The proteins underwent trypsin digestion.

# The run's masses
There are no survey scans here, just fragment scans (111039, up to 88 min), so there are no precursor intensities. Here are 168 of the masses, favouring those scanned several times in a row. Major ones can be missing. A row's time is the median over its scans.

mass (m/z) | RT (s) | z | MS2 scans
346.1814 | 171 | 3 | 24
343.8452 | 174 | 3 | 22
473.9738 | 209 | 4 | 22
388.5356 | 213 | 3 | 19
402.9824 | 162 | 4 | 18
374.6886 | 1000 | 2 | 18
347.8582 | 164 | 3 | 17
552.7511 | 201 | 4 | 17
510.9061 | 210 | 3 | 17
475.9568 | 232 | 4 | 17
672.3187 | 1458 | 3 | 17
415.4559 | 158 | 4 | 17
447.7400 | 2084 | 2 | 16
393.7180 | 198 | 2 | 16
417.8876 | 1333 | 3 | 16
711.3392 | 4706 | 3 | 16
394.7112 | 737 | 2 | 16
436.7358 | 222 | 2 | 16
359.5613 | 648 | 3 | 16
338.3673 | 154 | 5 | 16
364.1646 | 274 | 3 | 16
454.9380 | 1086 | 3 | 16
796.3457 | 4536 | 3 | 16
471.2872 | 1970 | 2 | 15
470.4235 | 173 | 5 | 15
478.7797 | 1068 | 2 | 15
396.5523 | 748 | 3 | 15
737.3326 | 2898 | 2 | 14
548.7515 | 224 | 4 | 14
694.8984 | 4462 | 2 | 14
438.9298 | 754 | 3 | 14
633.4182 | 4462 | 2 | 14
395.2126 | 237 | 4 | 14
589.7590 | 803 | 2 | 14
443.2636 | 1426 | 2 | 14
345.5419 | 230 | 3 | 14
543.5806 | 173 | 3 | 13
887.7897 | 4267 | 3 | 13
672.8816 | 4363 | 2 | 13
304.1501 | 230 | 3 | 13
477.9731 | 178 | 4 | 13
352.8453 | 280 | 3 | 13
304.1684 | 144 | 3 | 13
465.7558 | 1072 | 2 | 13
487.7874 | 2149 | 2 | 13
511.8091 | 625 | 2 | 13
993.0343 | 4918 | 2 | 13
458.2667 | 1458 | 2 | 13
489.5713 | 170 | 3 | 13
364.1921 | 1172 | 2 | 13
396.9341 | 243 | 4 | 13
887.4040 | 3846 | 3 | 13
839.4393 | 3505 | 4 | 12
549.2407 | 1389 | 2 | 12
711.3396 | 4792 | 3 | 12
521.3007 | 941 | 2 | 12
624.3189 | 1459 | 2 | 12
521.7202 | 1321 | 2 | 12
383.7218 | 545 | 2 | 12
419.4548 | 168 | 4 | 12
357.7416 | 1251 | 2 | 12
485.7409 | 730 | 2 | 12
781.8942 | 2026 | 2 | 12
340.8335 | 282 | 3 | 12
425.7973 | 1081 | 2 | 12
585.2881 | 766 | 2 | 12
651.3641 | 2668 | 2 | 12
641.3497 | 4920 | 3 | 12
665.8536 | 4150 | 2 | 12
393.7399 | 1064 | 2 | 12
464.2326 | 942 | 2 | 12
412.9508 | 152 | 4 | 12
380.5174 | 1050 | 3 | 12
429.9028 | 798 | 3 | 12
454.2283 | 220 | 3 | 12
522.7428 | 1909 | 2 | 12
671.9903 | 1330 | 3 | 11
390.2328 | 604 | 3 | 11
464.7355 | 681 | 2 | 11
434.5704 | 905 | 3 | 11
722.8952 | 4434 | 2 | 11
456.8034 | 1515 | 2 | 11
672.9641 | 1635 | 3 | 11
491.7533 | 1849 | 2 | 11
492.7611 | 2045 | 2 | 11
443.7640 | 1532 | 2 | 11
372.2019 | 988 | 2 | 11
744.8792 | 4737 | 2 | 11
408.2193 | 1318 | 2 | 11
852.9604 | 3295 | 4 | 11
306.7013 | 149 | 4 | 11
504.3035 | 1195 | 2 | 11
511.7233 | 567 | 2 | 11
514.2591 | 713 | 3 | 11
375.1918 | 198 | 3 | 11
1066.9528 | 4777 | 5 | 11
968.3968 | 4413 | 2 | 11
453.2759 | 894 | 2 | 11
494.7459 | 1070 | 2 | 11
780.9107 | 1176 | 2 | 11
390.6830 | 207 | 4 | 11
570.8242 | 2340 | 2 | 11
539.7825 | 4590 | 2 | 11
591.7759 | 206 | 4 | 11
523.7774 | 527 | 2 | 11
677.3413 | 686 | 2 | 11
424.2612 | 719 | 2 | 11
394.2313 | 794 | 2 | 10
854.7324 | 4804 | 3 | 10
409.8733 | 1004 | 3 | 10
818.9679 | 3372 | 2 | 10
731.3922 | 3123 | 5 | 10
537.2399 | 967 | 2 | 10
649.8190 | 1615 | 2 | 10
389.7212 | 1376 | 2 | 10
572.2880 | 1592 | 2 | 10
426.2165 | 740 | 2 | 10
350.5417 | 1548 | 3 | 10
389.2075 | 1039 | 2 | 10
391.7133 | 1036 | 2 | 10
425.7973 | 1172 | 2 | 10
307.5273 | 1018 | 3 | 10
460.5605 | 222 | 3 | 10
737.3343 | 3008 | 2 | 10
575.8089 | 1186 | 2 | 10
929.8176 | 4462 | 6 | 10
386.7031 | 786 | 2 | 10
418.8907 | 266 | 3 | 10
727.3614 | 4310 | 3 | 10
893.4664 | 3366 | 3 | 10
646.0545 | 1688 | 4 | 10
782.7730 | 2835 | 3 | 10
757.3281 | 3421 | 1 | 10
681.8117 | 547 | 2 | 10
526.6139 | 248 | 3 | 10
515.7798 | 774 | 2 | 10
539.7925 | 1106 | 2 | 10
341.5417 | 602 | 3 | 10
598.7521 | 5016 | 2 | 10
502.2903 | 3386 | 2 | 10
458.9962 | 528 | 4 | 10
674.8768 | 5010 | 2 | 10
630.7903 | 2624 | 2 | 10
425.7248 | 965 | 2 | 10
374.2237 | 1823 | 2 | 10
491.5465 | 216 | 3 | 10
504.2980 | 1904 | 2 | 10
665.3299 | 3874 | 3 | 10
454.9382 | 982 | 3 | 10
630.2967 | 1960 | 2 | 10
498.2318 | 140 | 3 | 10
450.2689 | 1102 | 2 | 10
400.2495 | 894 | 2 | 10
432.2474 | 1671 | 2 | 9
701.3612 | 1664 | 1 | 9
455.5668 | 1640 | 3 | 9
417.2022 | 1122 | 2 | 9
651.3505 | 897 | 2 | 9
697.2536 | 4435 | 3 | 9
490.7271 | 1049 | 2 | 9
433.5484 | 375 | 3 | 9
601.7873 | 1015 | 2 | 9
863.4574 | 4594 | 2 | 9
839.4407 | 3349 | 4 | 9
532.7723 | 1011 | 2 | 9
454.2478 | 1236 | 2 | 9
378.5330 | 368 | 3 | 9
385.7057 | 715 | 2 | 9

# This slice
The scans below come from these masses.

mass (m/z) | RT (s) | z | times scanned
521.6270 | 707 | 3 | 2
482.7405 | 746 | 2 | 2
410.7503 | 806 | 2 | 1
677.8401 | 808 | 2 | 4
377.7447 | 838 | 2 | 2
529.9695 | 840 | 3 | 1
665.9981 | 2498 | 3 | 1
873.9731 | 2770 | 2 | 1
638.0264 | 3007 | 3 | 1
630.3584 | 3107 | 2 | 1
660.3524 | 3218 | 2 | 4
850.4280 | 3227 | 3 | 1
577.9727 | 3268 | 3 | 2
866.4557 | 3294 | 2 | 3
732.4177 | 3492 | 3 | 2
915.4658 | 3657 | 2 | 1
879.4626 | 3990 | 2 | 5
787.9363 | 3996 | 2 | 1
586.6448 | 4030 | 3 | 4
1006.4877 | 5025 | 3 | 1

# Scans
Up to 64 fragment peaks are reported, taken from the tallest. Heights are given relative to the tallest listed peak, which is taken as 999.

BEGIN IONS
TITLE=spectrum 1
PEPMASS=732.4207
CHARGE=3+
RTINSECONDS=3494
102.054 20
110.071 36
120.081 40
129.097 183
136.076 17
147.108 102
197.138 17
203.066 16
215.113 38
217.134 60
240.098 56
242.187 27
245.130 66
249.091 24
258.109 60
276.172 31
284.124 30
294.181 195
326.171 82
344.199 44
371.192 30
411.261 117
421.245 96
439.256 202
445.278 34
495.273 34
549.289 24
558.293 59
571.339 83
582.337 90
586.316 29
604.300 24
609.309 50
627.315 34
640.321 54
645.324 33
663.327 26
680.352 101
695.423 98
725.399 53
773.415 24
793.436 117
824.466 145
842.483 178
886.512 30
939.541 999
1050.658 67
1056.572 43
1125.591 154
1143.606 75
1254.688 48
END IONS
First choice: EQLKPFVVDSIPFLHNAIK (prob. 0.90)
Labelled peaks:
ion	m/z
y4	445.278
y5	582.337
y6	695.423
y8	939.541
y11	1254.688
b2	258.109
b3	371.192
b7	842.483
b9	1056.572
b10	1143.606
y2-H2O	242.187
b2-H2O	240.098
b6-H2O	725.399
b7-H2O	824.466
b10-H2O	1125.591
a1	102.054
internal-DS	203.066
internal-PF-CO	217.134
internal-PF	245.130
internal-PFV	344.199
internal-PFLH	495.273
internal-PFVVD	558.293
internal-PFVVDS	645.324
internal-PFLHNA	680.352
imm. H	110.071
imm. F	120.081

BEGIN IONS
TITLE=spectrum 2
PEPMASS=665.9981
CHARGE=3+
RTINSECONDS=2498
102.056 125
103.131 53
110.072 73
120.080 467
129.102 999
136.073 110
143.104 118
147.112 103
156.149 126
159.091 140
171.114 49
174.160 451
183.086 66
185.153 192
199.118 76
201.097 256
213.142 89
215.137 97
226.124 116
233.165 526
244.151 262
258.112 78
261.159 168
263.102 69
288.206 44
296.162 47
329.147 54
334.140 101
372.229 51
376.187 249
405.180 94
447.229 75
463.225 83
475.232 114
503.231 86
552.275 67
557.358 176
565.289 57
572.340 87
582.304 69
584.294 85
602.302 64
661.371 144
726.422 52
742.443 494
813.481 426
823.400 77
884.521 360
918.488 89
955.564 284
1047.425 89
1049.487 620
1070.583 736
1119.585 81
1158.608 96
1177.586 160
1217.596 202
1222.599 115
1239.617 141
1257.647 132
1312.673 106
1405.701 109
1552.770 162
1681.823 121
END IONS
First choice: EALEFLDKPENEYELR via the M+1 peak (prob. 0.65); else another sequence or form (prob. 0.35)
Labelled peaks:
ion	m/z
y2	288.206
y6	823.400
y8	1049.487
y9	1177.586
y11	1405.701
y12	1552.770
y13	1681.823
b3-H2O	296.162
a1	102.056
imm. F	120.080
imm. Y	136.073

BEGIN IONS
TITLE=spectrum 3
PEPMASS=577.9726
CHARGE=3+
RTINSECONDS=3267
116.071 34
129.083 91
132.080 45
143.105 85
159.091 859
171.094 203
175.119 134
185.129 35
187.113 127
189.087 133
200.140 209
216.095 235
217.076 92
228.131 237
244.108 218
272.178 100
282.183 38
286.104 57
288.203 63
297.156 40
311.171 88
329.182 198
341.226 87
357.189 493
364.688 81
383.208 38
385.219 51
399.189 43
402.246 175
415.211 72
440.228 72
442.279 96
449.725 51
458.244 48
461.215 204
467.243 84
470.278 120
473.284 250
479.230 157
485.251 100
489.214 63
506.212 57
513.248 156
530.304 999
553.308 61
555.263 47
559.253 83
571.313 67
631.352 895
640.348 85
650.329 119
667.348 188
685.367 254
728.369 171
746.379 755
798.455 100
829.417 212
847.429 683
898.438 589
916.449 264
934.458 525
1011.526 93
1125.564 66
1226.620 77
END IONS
First choice: LGWLTNLSTDTGANLR (prob. 0.99)
Labelled peaks:
ion	m/z
y1	175.119
y2	288.203
y3	402.246
y4	473.284
y5	530.304
y6	631.352
y7	746.379
y8	847.429
y9	934.458
b3	357.189
b4	470.278
b6	685.367
b7	798.455
y3-NH3	385.219
y7-H2O	728.369
y7-H2O++	364.688
y8-H2O	829.417
y8-H2O++	415.211
y9-H2O	916.449
a4	442.279
internal-ST	189.087
internal-GW	244.108
internal-LTN-H2O	311.171
internal-LTN	329.182
imm. W	159.091

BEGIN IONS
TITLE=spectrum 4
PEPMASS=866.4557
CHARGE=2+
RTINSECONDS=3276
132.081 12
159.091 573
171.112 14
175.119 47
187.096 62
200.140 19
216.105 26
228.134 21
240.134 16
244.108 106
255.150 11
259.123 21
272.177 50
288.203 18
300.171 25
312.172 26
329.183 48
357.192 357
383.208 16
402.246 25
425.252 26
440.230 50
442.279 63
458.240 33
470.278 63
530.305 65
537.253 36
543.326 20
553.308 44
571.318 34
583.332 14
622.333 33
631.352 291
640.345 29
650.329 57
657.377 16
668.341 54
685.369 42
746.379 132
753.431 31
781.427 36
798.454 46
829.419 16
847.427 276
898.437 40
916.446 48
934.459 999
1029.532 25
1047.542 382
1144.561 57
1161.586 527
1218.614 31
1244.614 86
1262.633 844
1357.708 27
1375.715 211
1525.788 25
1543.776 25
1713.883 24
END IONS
The same neutral mass as scan 3, at another charge and at about the same time. Shared peaks include scan 3's y1, y2, y3, y5, y6, y7, y8 and y9.
First choice: LGWLTNLSTDTGANLR (prob. 0.99)
Labelled peaks:
ion	m/z
y1	175.119
y2	288.203
y3	402.246
y5	530.305
y6	631.352
y7	746.379
y8	847.427
y9	934.459
y10	1047.542
y11	1161.586
y12	1262.633
y13	1375.715
b2	171.112
b3	357.192
b4	470.278
b5	571.318
b6	685.369
b7	798.454
y8-H2O	829.419
y9-H2O	916.446
y10-H2O	1029.532
y11-NH3	1144.561
y12-H2O	1244.614
y13-H2O	1357.708
y14-H2O	1543.776
b5-H2O	553.308
b6-NH3	668.341
b7-NH3	781.427
a4	442.279
a5	543.326
a6	657.377
internal-NL-CO	200.140
internal-NL	228.134
internal-GW	244.108
internal-WL-CO	272.177
internal-WL	300.171
internal-LTN	329.183
internal-GWLT	458.240
imm. W	159.091

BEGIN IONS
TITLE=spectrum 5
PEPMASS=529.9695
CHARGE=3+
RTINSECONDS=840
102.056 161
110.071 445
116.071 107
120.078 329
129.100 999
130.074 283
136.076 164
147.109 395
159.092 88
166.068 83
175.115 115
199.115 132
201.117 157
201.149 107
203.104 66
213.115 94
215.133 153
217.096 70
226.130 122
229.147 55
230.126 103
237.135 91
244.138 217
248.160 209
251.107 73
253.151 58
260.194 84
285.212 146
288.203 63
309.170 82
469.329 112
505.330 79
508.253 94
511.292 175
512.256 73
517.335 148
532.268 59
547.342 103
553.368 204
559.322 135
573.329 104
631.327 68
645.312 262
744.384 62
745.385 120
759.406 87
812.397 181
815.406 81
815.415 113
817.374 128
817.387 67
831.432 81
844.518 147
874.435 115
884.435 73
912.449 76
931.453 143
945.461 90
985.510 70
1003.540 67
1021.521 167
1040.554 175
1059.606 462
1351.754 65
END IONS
First choice: VHAAEHVAIVEATIK (prob. 0.90)
Labelled peaks:
ion	m/z
y2	260.194
y8	844.518
y13	1351.754
b2	237.135
b5	508.253
b6	645.312
b7	744.384
b8	815.415
imm. E	102.056
imm. H	110.071

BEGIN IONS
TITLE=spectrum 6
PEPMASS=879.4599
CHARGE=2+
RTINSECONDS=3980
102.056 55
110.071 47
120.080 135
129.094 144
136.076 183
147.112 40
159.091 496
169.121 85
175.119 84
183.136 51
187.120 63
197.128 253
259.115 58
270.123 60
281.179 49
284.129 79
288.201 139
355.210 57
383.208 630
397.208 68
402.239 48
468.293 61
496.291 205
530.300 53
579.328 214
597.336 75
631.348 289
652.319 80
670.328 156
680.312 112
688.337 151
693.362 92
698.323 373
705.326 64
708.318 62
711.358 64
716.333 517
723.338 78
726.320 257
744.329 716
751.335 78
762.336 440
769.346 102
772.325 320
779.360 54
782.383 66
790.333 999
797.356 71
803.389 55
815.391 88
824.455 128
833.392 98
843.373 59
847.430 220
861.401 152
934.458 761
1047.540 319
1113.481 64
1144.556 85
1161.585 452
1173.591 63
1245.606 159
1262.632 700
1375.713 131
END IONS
Against scan 4, the neutral mass is about 26.01 Da heavier. Shared peaks include that scan's y5, y6, y8, y9, y10, y11, y12 and y13. Moved by the same mass: that scan's b3 to 383.208, b4 to 496.291, b5 to 597.336, b7 to 824.455.
First choice: [Delta:H(2)C(2)]-LGWLTNLSTDTGANLR (prob. 0.85); else another sequence or form (prob. 0.15)
Labelled peaks:
ion	m/z
y1	175.119
y2	288.201
y3	402.239
y5	530.300
y6	631.348
y8	847.430
y9	934.458
y10	1047.540
y11	1161.585
y12	1262.632
y13	1375.713
b2	197.128
b3	383.208
b4	496.291
b5	597.336
b7	824.455
y11-NH3	1144.556
y12-NH3	1245.606
b5-H2O	579.328
b6-H2O	693.362
a3	355.210
a4	468.293
imm. W	159.091

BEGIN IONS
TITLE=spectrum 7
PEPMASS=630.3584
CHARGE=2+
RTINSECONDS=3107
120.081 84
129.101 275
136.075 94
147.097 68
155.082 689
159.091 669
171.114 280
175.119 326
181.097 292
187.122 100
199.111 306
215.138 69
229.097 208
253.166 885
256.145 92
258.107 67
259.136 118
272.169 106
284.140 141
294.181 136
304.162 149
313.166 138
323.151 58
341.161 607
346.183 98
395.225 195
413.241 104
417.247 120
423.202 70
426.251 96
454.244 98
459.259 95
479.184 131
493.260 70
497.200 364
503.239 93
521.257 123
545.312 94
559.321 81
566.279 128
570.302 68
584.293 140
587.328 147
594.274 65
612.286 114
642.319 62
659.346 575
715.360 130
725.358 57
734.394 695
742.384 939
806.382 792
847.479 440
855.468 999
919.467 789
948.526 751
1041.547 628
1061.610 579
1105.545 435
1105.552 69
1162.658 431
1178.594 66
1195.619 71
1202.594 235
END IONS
First choice: PTLTIFQIGNR (prob. 0.99)
Labelled peaks:
ion	m/z
y1	175.119
y3	346.183
y5	587.328
y6	734.394
y7	847.479
y8	948.526
y9	1061.610
y10	1162.658
b2	199.111
b4	413.241
y5-NH3	570.302
b2-H2O	181.097
b3-H2O	294.181
b4-H2O	395.225
a2	171.114
imm. F	120.081

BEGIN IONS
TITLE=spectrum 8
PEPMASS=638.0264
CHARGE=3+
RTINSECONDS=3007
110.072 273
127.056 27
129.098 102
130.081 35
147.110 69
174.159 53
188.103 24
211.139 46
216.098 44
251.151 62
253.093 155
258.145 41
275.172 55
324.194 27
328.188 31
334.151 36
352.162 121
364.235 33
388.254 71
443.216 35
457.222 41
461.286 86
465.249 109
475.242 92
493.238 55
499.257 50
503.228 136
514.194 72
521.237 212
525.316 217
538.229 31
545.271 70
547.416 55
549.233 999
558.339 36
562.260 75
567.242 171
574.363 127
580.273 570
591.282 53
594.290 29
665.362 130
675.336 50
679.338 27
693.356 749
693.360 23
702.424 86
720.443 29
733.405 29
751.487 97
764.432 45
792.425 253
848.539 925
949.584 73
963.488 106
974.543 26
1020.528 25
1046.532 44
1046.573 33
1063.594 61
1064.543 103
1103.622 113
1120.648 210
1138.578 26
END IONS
First choice: HDVIDLVGNTPLIHLQK (prob. 0.99)
Labelled peaks:
ion	m/z
y1	147.110
y2	275.172
y3	388.254
y4	525.316
y6	751.487
y7	848.539
y8	949.584
y10	1120.648
b2	253.093
b3	352.162
b4	465.249
b5	580.273
b6	693.356
b7	792.425
b9	963.488
b10	1064.543
y2-NH3	258.145
y10-NH3	1103.622
b3-H2O	334.151
b5-H2O	562.260
b10-H2O	1046.532
a6	665.362
a7	764.432
internal-NT-CO	188.103
internal-NT	216.098
internal-IH	251.151
internal-DVI	328.188
internal-LIH	364.235
internal-DVID	443.216
internal-PLIH	461.286
imm. H	110.072

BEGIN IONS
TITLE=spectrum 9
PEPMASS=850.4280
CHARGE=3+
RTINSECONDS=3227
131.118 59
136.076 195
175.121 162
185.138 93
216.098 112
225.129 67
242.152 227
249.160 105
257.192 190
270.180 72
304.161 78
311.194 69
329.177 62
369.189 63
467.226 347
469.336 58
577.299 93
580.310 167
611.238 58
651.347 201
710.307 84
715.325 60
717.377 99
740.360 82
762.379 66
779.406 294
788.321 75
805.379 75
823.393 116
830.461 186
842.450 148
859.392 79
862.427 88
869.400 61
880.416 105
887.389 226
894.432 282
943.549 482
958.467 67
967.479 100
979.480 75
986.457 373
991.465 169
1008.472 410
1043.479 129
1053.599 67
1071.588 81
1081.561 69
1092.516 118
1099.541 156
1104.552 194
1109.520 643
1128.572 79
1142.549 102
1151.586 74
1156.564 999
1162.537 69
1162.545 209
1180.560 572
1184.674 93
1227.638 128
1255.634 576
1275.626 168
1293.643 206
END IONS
First choice: YIN[Deamidated]GHSDVVLGVLATNDQAIYER via the M+1 peak (prob. 0.90)
Labelled peaks:
ion	m/z
y1	175.121
y2	304.161
y3	467.226
y4	580.310
y5	651.347
y6	779.406
y7	894.432
y8	1008.472
y9	1109.520
y10	1180.560
y11	1293.643
b7	788.321
b8	887.389
b9	986.457
b10	1099.541
b11	1156.564
b12	1255.634
y6-NH3	762.379
y10-H2O	1162.545
y11-H2O	1275.626
a2	249.160
a8	859.392
a9	958.467
a11	1128.572
a12	1227.638
internal-TN	216.098
internal-VLG	270.180
imm. Y	136.076

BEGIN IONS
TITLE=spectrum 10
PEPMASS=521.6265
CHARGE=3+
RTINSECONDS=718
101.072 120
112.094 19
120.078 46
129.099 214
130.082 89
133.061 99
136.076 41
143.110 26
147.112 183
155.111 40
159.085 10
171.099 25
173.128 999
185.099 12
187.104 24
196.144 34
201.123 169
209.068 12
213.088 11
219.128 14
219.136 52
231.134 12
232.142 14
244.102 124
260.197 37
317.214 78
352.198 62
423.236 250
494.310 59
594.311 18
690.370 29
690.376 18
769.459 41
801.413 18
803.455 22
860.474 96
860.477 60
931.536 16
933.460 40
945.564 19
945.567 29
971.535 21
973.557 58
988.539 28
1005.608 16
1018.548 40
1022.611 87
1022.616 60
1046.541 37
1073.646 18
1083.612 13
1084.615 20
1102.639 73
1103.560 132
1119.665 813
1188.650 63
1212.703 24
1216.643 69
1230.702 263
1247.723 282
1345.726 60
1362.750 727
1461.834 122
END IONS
First choice: TVDQPPRPQNIGIK (prob. 0.99)
Labelled peaks:
ion	m/z
y1	147.112
y2	260.197
y7	769.459
y9	1022.611
y10	1119.665
y11	1247.723
y12	1362.750
b2	201.123
y10-NH3	1102.639
y11-NH3	1230.702
y12-NH3	1345.726
a2	173.128
internal-PPRPQN	690.370
imm. Q	101.072

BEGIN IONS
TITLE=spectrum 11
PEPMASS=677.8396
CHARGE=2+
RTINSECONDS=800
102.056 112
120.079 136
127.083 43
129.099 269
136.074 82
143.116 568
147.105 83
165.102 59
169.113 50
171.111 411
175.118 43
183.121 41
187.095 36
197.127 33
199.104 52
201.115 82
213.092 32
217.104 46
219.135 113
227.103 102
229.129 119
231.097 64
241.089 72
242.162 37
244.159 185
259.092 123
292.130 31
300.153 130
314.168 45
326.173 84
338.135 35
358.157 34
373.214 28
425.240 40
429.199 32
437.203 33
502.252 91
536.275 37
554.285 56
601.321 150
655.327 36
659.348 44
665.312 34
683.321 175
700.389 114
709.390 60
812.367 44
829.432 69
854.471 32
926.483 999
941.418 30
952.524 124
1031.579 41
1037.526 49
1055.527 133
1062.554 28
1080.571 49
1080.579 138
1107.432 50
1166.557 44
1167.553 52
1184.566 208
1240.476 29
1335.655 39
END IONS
First choice: AVEEPEVVEEPK (prob. 0.99)
Labelled peaks:
ion	m/z
y4	502.252
y5	601.321
y6	700.389
y7	829.432
y8	926.483
y9	1055.527
y10	1184.566
b2	171.111
b3	300.153
b4	429.199
y9-H2O	1037.526
y10-H2O	1166.557
y10-NH3	1167.553
a2	143.116
internal-EP	227.103
internal-EE-CO	231.097
internal-EE	259.092
internal-PEV	326.173
internal-PEVV	425.240
internal-PEVVE	554.285
imm. E	102.056

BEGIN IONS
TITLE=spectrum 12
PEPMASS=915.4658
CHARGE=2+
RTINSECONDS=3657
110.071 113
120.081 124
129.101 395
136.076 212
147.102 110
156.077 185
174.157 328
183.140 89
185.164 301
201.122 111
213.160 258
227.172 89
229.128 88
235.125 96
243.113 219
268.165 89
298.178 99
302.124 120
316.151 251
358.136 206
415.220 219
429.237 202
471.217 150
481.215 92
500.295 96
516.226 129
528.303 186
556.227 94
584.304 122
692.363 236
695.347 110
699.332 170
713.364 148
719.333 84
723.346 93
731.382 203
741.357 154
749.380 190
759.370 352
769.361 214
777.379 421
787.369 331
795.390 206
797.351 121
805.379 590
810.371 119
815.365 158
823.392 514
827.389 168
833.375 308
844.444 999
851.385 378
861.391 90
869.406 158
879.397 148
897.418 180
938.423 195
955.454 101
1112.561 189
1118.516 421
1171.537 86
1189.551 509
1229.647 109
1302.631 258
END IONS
First choice: LVSDLLAYQQDLIDSH (prob. 0.99)
Labelled peaks:
ion	m/z
y1	156.077
y3	358.136
y4	471.217
y5	584.304
y6	699.332
y7	827.389
y8	955.454
y9	1118.516
y10	1189.551
y11	1302.631
b2	213.160
b4	415.220
b5	528.303
y7-NH3	810.371
y8-NH3	938.423
y10-H2O	1171.537
a2	185.164
internal-SDL	316.151
internal-SDLL	429.237
imm. H	110.071
imm. Y	136.076

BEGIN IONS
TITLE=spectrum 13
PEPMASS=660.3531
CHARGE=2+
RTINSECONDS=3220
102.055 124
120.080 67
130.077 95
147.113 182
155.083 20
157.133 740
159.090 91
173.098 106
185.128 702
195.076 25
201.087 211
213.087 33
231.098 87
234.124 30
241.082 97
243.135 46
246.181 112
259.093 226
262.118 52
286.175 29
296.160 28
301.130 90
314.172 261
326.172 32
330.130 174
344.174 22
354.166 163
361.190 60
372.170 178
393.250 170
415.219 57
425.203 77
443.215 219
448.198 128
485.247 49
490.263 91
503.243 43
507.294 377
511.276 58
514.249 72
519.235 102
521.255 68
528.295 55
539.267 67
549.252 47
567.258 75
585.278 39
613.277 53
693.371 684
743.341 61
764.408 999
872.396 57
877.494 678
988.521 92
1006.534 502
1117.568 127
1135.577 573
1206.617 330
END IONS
First choice: LAEELAWNFVK (prob. 0.99)
Labelled peaks:
ion	m/z
y1	147.113
y2	246.181
y3	393.250
y4	507.294
y5	693.371
y6	764.408
y7	877.494
y8	1006.534
y9	1135.577
y10	1206.617
b2	185.128
b3	314.172
b4	443.215
y4-NH3	490.263
y8-H2O	988.521
y9-H2O	1117.568
b3-H2O	296.160
b4-H2O	425.203
a2	157.133
a3	286.175
a4	415.219
internal-AE	201.087
internal-EE-CO	231.098
internal-NF-CO	234.124
internal-EE-H2O	241.082
internal-EL	243.135
internal-EE	259.093
internal-NF	262.118
internal-WN	301.130
internal-AEE	330.130
internal-WNF	448.198
internal-LAWN	485.247
internal-AWNF	519.235
imm. E	102.055
imm. F	120.080
imm. W	159.090

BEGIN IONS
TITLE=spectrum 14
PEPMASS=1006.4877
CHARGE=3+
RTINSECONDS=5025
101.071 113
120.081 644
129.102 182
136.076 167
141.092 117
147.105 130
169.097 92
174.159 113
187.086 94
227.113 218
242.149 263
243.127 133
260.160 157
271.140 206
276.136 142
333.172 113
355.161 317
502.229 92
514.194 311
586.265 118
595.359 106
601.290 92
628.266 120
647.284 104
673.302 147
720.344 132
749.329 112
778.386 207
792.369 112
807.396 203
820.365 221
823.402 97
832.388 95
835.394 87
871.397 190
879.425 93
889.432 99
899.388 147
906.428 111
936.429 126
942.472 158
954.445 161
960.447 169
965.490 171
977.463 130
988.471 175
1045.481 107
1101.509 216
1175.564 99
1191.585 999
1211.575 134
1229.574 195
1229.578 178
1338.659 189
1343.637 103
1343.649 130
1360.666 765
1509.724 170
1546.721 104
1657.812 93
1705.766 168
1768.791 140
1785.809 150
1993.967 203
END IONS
First choice: GNVFANYSTGSILFGEPATNAQHSFFQL (prob. 0.90)
Labelled peaks:
ion	m/z
y2	260.160
y6	778.386
y12	1360.666
y14	1546.721
b3	271.140
b9	954.445
b12	1211.575
b16	1657.812
y2-H2O	242.149
y7-NH3	889.432
y8-NH3	960.447
y10-NH3	1175.564
y12-NH3	1343.637
b6-NH3	586.265
b7-NH3	749.329
b9-H2O	936.429
internal-GEPA	355.161
imm. Q	101.071
imm. F	120.081
imm. Y	136.076

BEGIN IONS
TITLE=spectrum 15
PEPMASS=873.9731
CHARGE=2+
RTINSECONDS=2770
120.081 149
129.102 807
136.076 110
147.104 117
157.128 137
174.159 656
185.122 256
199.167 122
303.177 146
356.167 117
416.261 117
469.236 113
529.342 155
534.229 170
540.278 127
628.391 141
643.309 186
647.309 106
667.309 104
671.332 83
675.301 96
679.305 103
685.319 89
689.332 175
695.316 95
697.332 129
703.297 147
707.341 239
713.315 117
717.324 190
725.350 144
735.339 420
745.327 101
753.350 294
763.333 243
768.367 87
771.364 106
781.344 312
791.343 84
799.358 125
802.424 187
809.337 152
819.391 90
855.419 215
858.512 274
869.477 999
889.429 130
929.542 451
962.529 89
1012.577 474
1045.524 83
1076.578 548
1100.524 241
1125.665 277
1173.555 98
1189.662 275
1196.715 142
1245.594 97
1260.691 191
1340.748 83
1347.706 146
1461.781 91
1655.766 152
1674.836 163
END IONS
First choice: LATGGSAIM[Oxidation]ATEVLIQR (prob. 0.99)
Labelled peaks:
ion	m/z
y2	303.177
y3	416.261
y4	529.342
y7	858.512
y8	929.542
y9	1076.578
y10	1189.662
y11	1260.691
y12	1347.706
y14	1461.781
b10	889.429
y9-CH4SO	1012.577
y10-CH4SO	1125.665
y13-CH4SO	1340.748
b6-H2O	469.236
b7-H2O	540.278

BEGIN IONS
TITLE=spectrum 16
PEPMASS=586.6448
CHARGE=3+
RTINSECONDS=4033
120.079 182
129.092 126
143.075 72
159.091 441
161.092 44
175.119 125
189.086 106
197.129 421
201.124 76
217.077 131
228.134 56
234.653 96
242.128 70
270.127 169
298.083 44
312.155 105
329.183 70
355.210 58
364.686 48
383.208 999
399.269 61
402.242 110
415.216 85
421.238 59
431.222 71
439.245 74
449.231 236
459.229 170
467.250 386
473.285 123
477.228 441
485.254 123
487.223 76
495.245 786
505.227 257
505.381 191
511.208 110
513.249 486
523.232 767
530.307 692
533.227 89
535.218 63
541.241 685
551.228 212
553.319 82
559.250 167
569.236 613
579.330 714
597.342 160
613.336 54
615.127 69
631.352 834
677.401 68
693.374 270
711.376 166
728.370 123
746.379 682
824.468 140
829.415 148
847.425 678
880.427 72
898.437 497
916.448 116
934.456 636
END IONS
Same neutral mass as scan 6, at another charge. Shared peaks include that scan's b5, b7, y1, y3, y5, y6, y8 and y9.
First choice: [Delta:H(2)C(2)]-LGWLTNLSTDTGANLR (prob. 0.85); else another sequence or form (prob. 0.15)
Labelled peaks:
ion	m/z
y1	175.119
y3	402.242
y4	473.285
y5	530.307
y6	631.352
y7	746.379
y8	847.425
y9	934.456
b2	197.129
b3	383.208
b5	597.342
b6	711.376
b7	824.468
y6-H2O	613.336
y7-H2O	728.370
y7-H2O++	364.686
y8-H2O	829.415
y8-H2O++	415.216
y9-H2O	916.448
y9-NH3++	459.229
b5-H2O	579.330
b6-H2O	693.374
a3	355.210
internal-ST-CO	161.092
internal-ST	189.086
internal-LS	201.124
internal-NL	228.134
internal-LTN	329.183
imm. W	159.091

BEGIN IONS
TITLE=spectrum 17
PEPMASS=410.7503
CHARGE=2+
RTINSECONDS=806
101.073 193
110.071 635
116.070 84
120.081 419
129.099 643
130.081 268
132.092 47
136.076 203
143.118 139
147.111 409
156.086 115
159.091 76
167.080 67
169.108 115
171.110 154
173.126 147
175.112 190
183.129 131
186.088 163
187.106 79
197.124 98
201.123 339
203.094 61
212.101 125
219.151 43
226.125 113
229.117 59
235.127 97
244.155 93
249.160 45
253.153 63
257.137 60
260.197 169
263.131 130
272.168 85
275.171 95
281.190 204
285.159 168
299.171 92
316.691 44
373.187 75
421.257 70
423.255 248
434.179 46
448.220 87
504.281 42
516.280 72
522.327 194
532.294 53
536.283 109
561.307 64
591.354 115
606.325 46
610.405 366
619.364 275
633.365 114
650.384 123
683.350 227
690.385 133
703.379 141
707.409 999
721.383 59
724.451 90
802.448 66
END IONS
First choice: LGQVYLK (prob. 0.99)
Labelled peaks:
ion	m/z
y1	147.111
y2	260.197
y3	423.255
y4	522.327
y5	650.384
y6	707.409
b2	171.110
b3	299.171
b5	561.307
y4-NH3++	253.153
y5-NH3	633.365
y6-NH3	690.385
a2	143.118
internal-GQVY	448.220
internal-QVYL	504.281
imm. Y	136.076

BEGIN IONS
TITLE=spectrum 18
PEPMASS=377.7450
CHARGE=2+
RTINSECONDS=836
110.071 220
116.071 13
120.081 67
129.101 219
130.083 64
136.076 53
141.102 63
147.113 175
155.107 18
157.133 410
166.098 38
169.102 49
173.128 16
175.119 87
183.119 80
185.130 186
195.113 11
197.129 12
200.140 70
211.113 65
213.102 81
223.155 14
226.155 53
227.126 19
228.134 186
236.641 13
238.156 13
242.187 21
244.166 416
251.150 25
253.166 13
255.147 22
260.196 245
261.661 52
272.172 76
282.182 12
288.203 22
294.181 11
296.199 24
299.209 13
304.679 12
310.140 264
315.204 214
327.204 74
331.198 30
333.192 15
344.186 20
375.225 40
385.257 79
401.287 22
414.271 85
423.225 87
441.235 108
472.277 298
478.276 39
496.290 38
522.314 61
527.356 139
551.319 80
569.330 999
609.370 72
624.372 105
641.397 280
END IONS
First choice: INLVAPK (prob. 0.95)
Labelled peaks:
ion	m/z
y1	147.113
y2	244.166
y3	315.204
y4	414.271
y5	527.356
y6	641.397
b2	228.134
y1-H2O	129.101
y2-H2O	226.155
y6-NH3	624.372
a2	200.140
internal-NLV	327.204

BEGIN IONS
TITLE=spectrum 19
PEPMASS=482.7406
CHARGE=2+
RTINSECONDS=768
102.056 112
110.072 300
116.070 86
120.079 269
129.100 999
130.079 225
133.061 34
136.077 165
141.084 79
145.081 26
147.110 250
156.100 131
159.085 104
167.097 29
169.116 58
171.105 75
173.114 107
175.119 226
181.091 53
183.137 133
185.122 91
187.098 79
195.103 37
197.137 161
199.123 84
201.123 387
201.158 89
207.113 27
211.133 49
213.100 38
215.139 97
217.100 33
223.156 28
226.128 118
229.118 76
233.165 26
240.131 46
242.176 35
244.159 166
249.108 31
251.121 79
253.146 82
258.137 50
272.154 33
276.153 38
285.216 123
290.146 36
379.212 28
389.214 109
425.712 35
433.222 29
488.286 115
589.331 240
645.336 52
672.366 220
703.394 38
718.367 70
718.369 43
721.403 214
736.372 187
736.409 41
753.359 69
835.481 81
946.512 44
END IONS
First choice: DIM[Oxidation]TVVDR (prob. 0.99)
Labelled peaks:
ion	m/z
y1	175.119
y2	290.146
y3	389.214
y4	488.286
y5	589.331
y6	736.372
b2	229.118
y6-CH4SO	672.366
a2	201.123

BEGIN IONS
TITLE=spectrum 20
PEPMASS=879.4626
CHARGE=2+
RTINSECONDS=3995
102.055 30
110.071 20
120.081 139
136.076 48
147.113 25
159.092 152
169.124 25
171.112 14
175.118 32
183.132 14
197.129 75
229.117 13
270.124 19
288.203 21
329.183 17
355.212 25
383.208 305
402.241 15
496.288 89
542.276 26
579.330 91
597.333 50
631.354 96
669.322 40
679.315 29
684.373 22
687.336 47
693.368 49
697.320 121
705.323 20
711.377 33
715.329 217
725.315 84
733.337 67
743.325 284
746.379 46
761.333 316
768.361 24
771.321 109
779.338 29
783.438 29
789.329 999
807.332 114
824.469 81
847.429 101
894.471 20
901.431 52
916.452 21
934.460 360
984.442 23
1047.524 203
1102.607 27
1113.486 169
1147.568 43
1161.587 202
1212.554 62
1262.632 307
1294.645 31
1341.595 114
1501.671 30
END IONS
Same neutral mass as scan 16, in a different charge state. Recurring here: that scan's b6, b7, y1, y3, y6, y7, y8 and y9.
First choice: [Delta:H(2)C(2)]-LGWLTNLSTDTGANLR (prob. 0.85); else another sequence or form (prob. 0.15)
Labelled peaks:
ion	m/z
y1	175.118
y2	288.203
y3	402.241
y6	631.354
y7	746.379
y8	847.429
y9	934.460
y10	1047.524
y11	1161.587
y12	1262.632
b2	197.129
b3	383.208
b4	496.288
b5	597.333
b6	711.377
b7	824.469
y9-H2O	916.452
b5-H2O	579.330
b6-H2O	693.368
b8-NH3	894.471
a3	355.212
internal-LTN	329.183
imm. W	159.092

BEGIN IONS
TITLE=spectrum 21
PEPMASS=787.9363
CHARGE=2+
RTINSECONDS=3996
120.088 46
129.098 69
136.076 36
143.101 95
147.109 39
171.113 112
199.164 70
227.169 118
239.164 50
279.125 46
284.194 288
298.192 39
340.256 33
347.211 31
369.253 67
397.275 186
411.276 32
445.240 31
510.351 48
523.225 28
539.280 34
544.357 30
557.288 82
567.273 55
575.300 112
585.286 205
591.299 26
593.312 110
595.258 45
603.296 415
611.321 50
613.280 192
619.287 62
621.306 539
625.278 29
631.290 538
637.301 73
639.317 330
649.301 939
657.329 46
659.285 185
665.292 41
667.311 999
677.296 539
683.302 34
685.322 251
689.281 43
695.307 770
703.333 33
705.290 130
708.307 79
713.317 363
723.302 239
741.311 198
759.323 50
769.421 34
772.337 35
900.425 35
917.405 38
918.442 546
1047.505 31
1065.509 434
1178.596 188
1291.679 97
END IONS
First choice: AVILLFPLSEESEK (prob. 0.90)
Labelled peaks:
ion	m/z
y6	708.307
y8	918.442
y9	1065.509
y10	1178.596
y11	1291.679
b2	171.113
b3	284.194
y8-H2O	900.425
y9-H2O	1047.505

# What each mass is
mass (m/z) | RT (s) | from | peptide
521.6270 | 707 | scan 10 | TVDQPPRPQNIGIK
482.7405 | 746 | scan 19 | DIM[Oxidation]TVVDR
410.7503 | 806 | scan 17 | LGQVYLK
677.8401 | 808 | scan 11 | AVEEPEVVEEPK
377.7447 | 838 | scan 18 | INLVAPK
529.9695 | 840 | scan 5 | VHAAEHVAIVEATIK
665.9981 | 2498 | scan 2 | EALEFLDKPENEYELR via the M+1 peak (uncertain)
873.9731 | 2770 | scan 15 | LATGGSAIM[Oxidation]ATEVLIQR
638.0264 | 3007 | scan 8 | HDVIDLVGNTPLIHLQK
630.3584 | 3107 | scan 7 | PTLTIFQIGNR
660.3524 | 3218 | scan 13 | LAEELAWNFVK
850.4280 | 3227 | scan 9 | YIN[Deamidated]GHSDVVLGVLATNDQAIYER via the M+1 peak
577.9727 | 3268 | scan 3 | LGWLTNLSTDTGANLR
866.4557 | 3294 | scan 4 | LGWLTNLSTDTGANLR
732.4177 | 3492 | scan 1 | EQLKPFVVDSIPFLHNAIK
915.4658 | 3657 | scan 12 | LVSDLLAYQQDLIDSH
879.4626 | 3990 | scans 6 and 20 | [Delta:H(2)C(2)]-LGWLTNLSTDTGANLR
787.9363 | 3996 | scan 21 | AVILLFPLSEESEK
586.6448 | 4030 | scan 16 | [Delta:H(2)C(2)]-LGWLTNLSTDTGANLR
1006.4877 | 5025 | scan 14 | GNVFANYSTGSILFGEPATNAQHSFFQL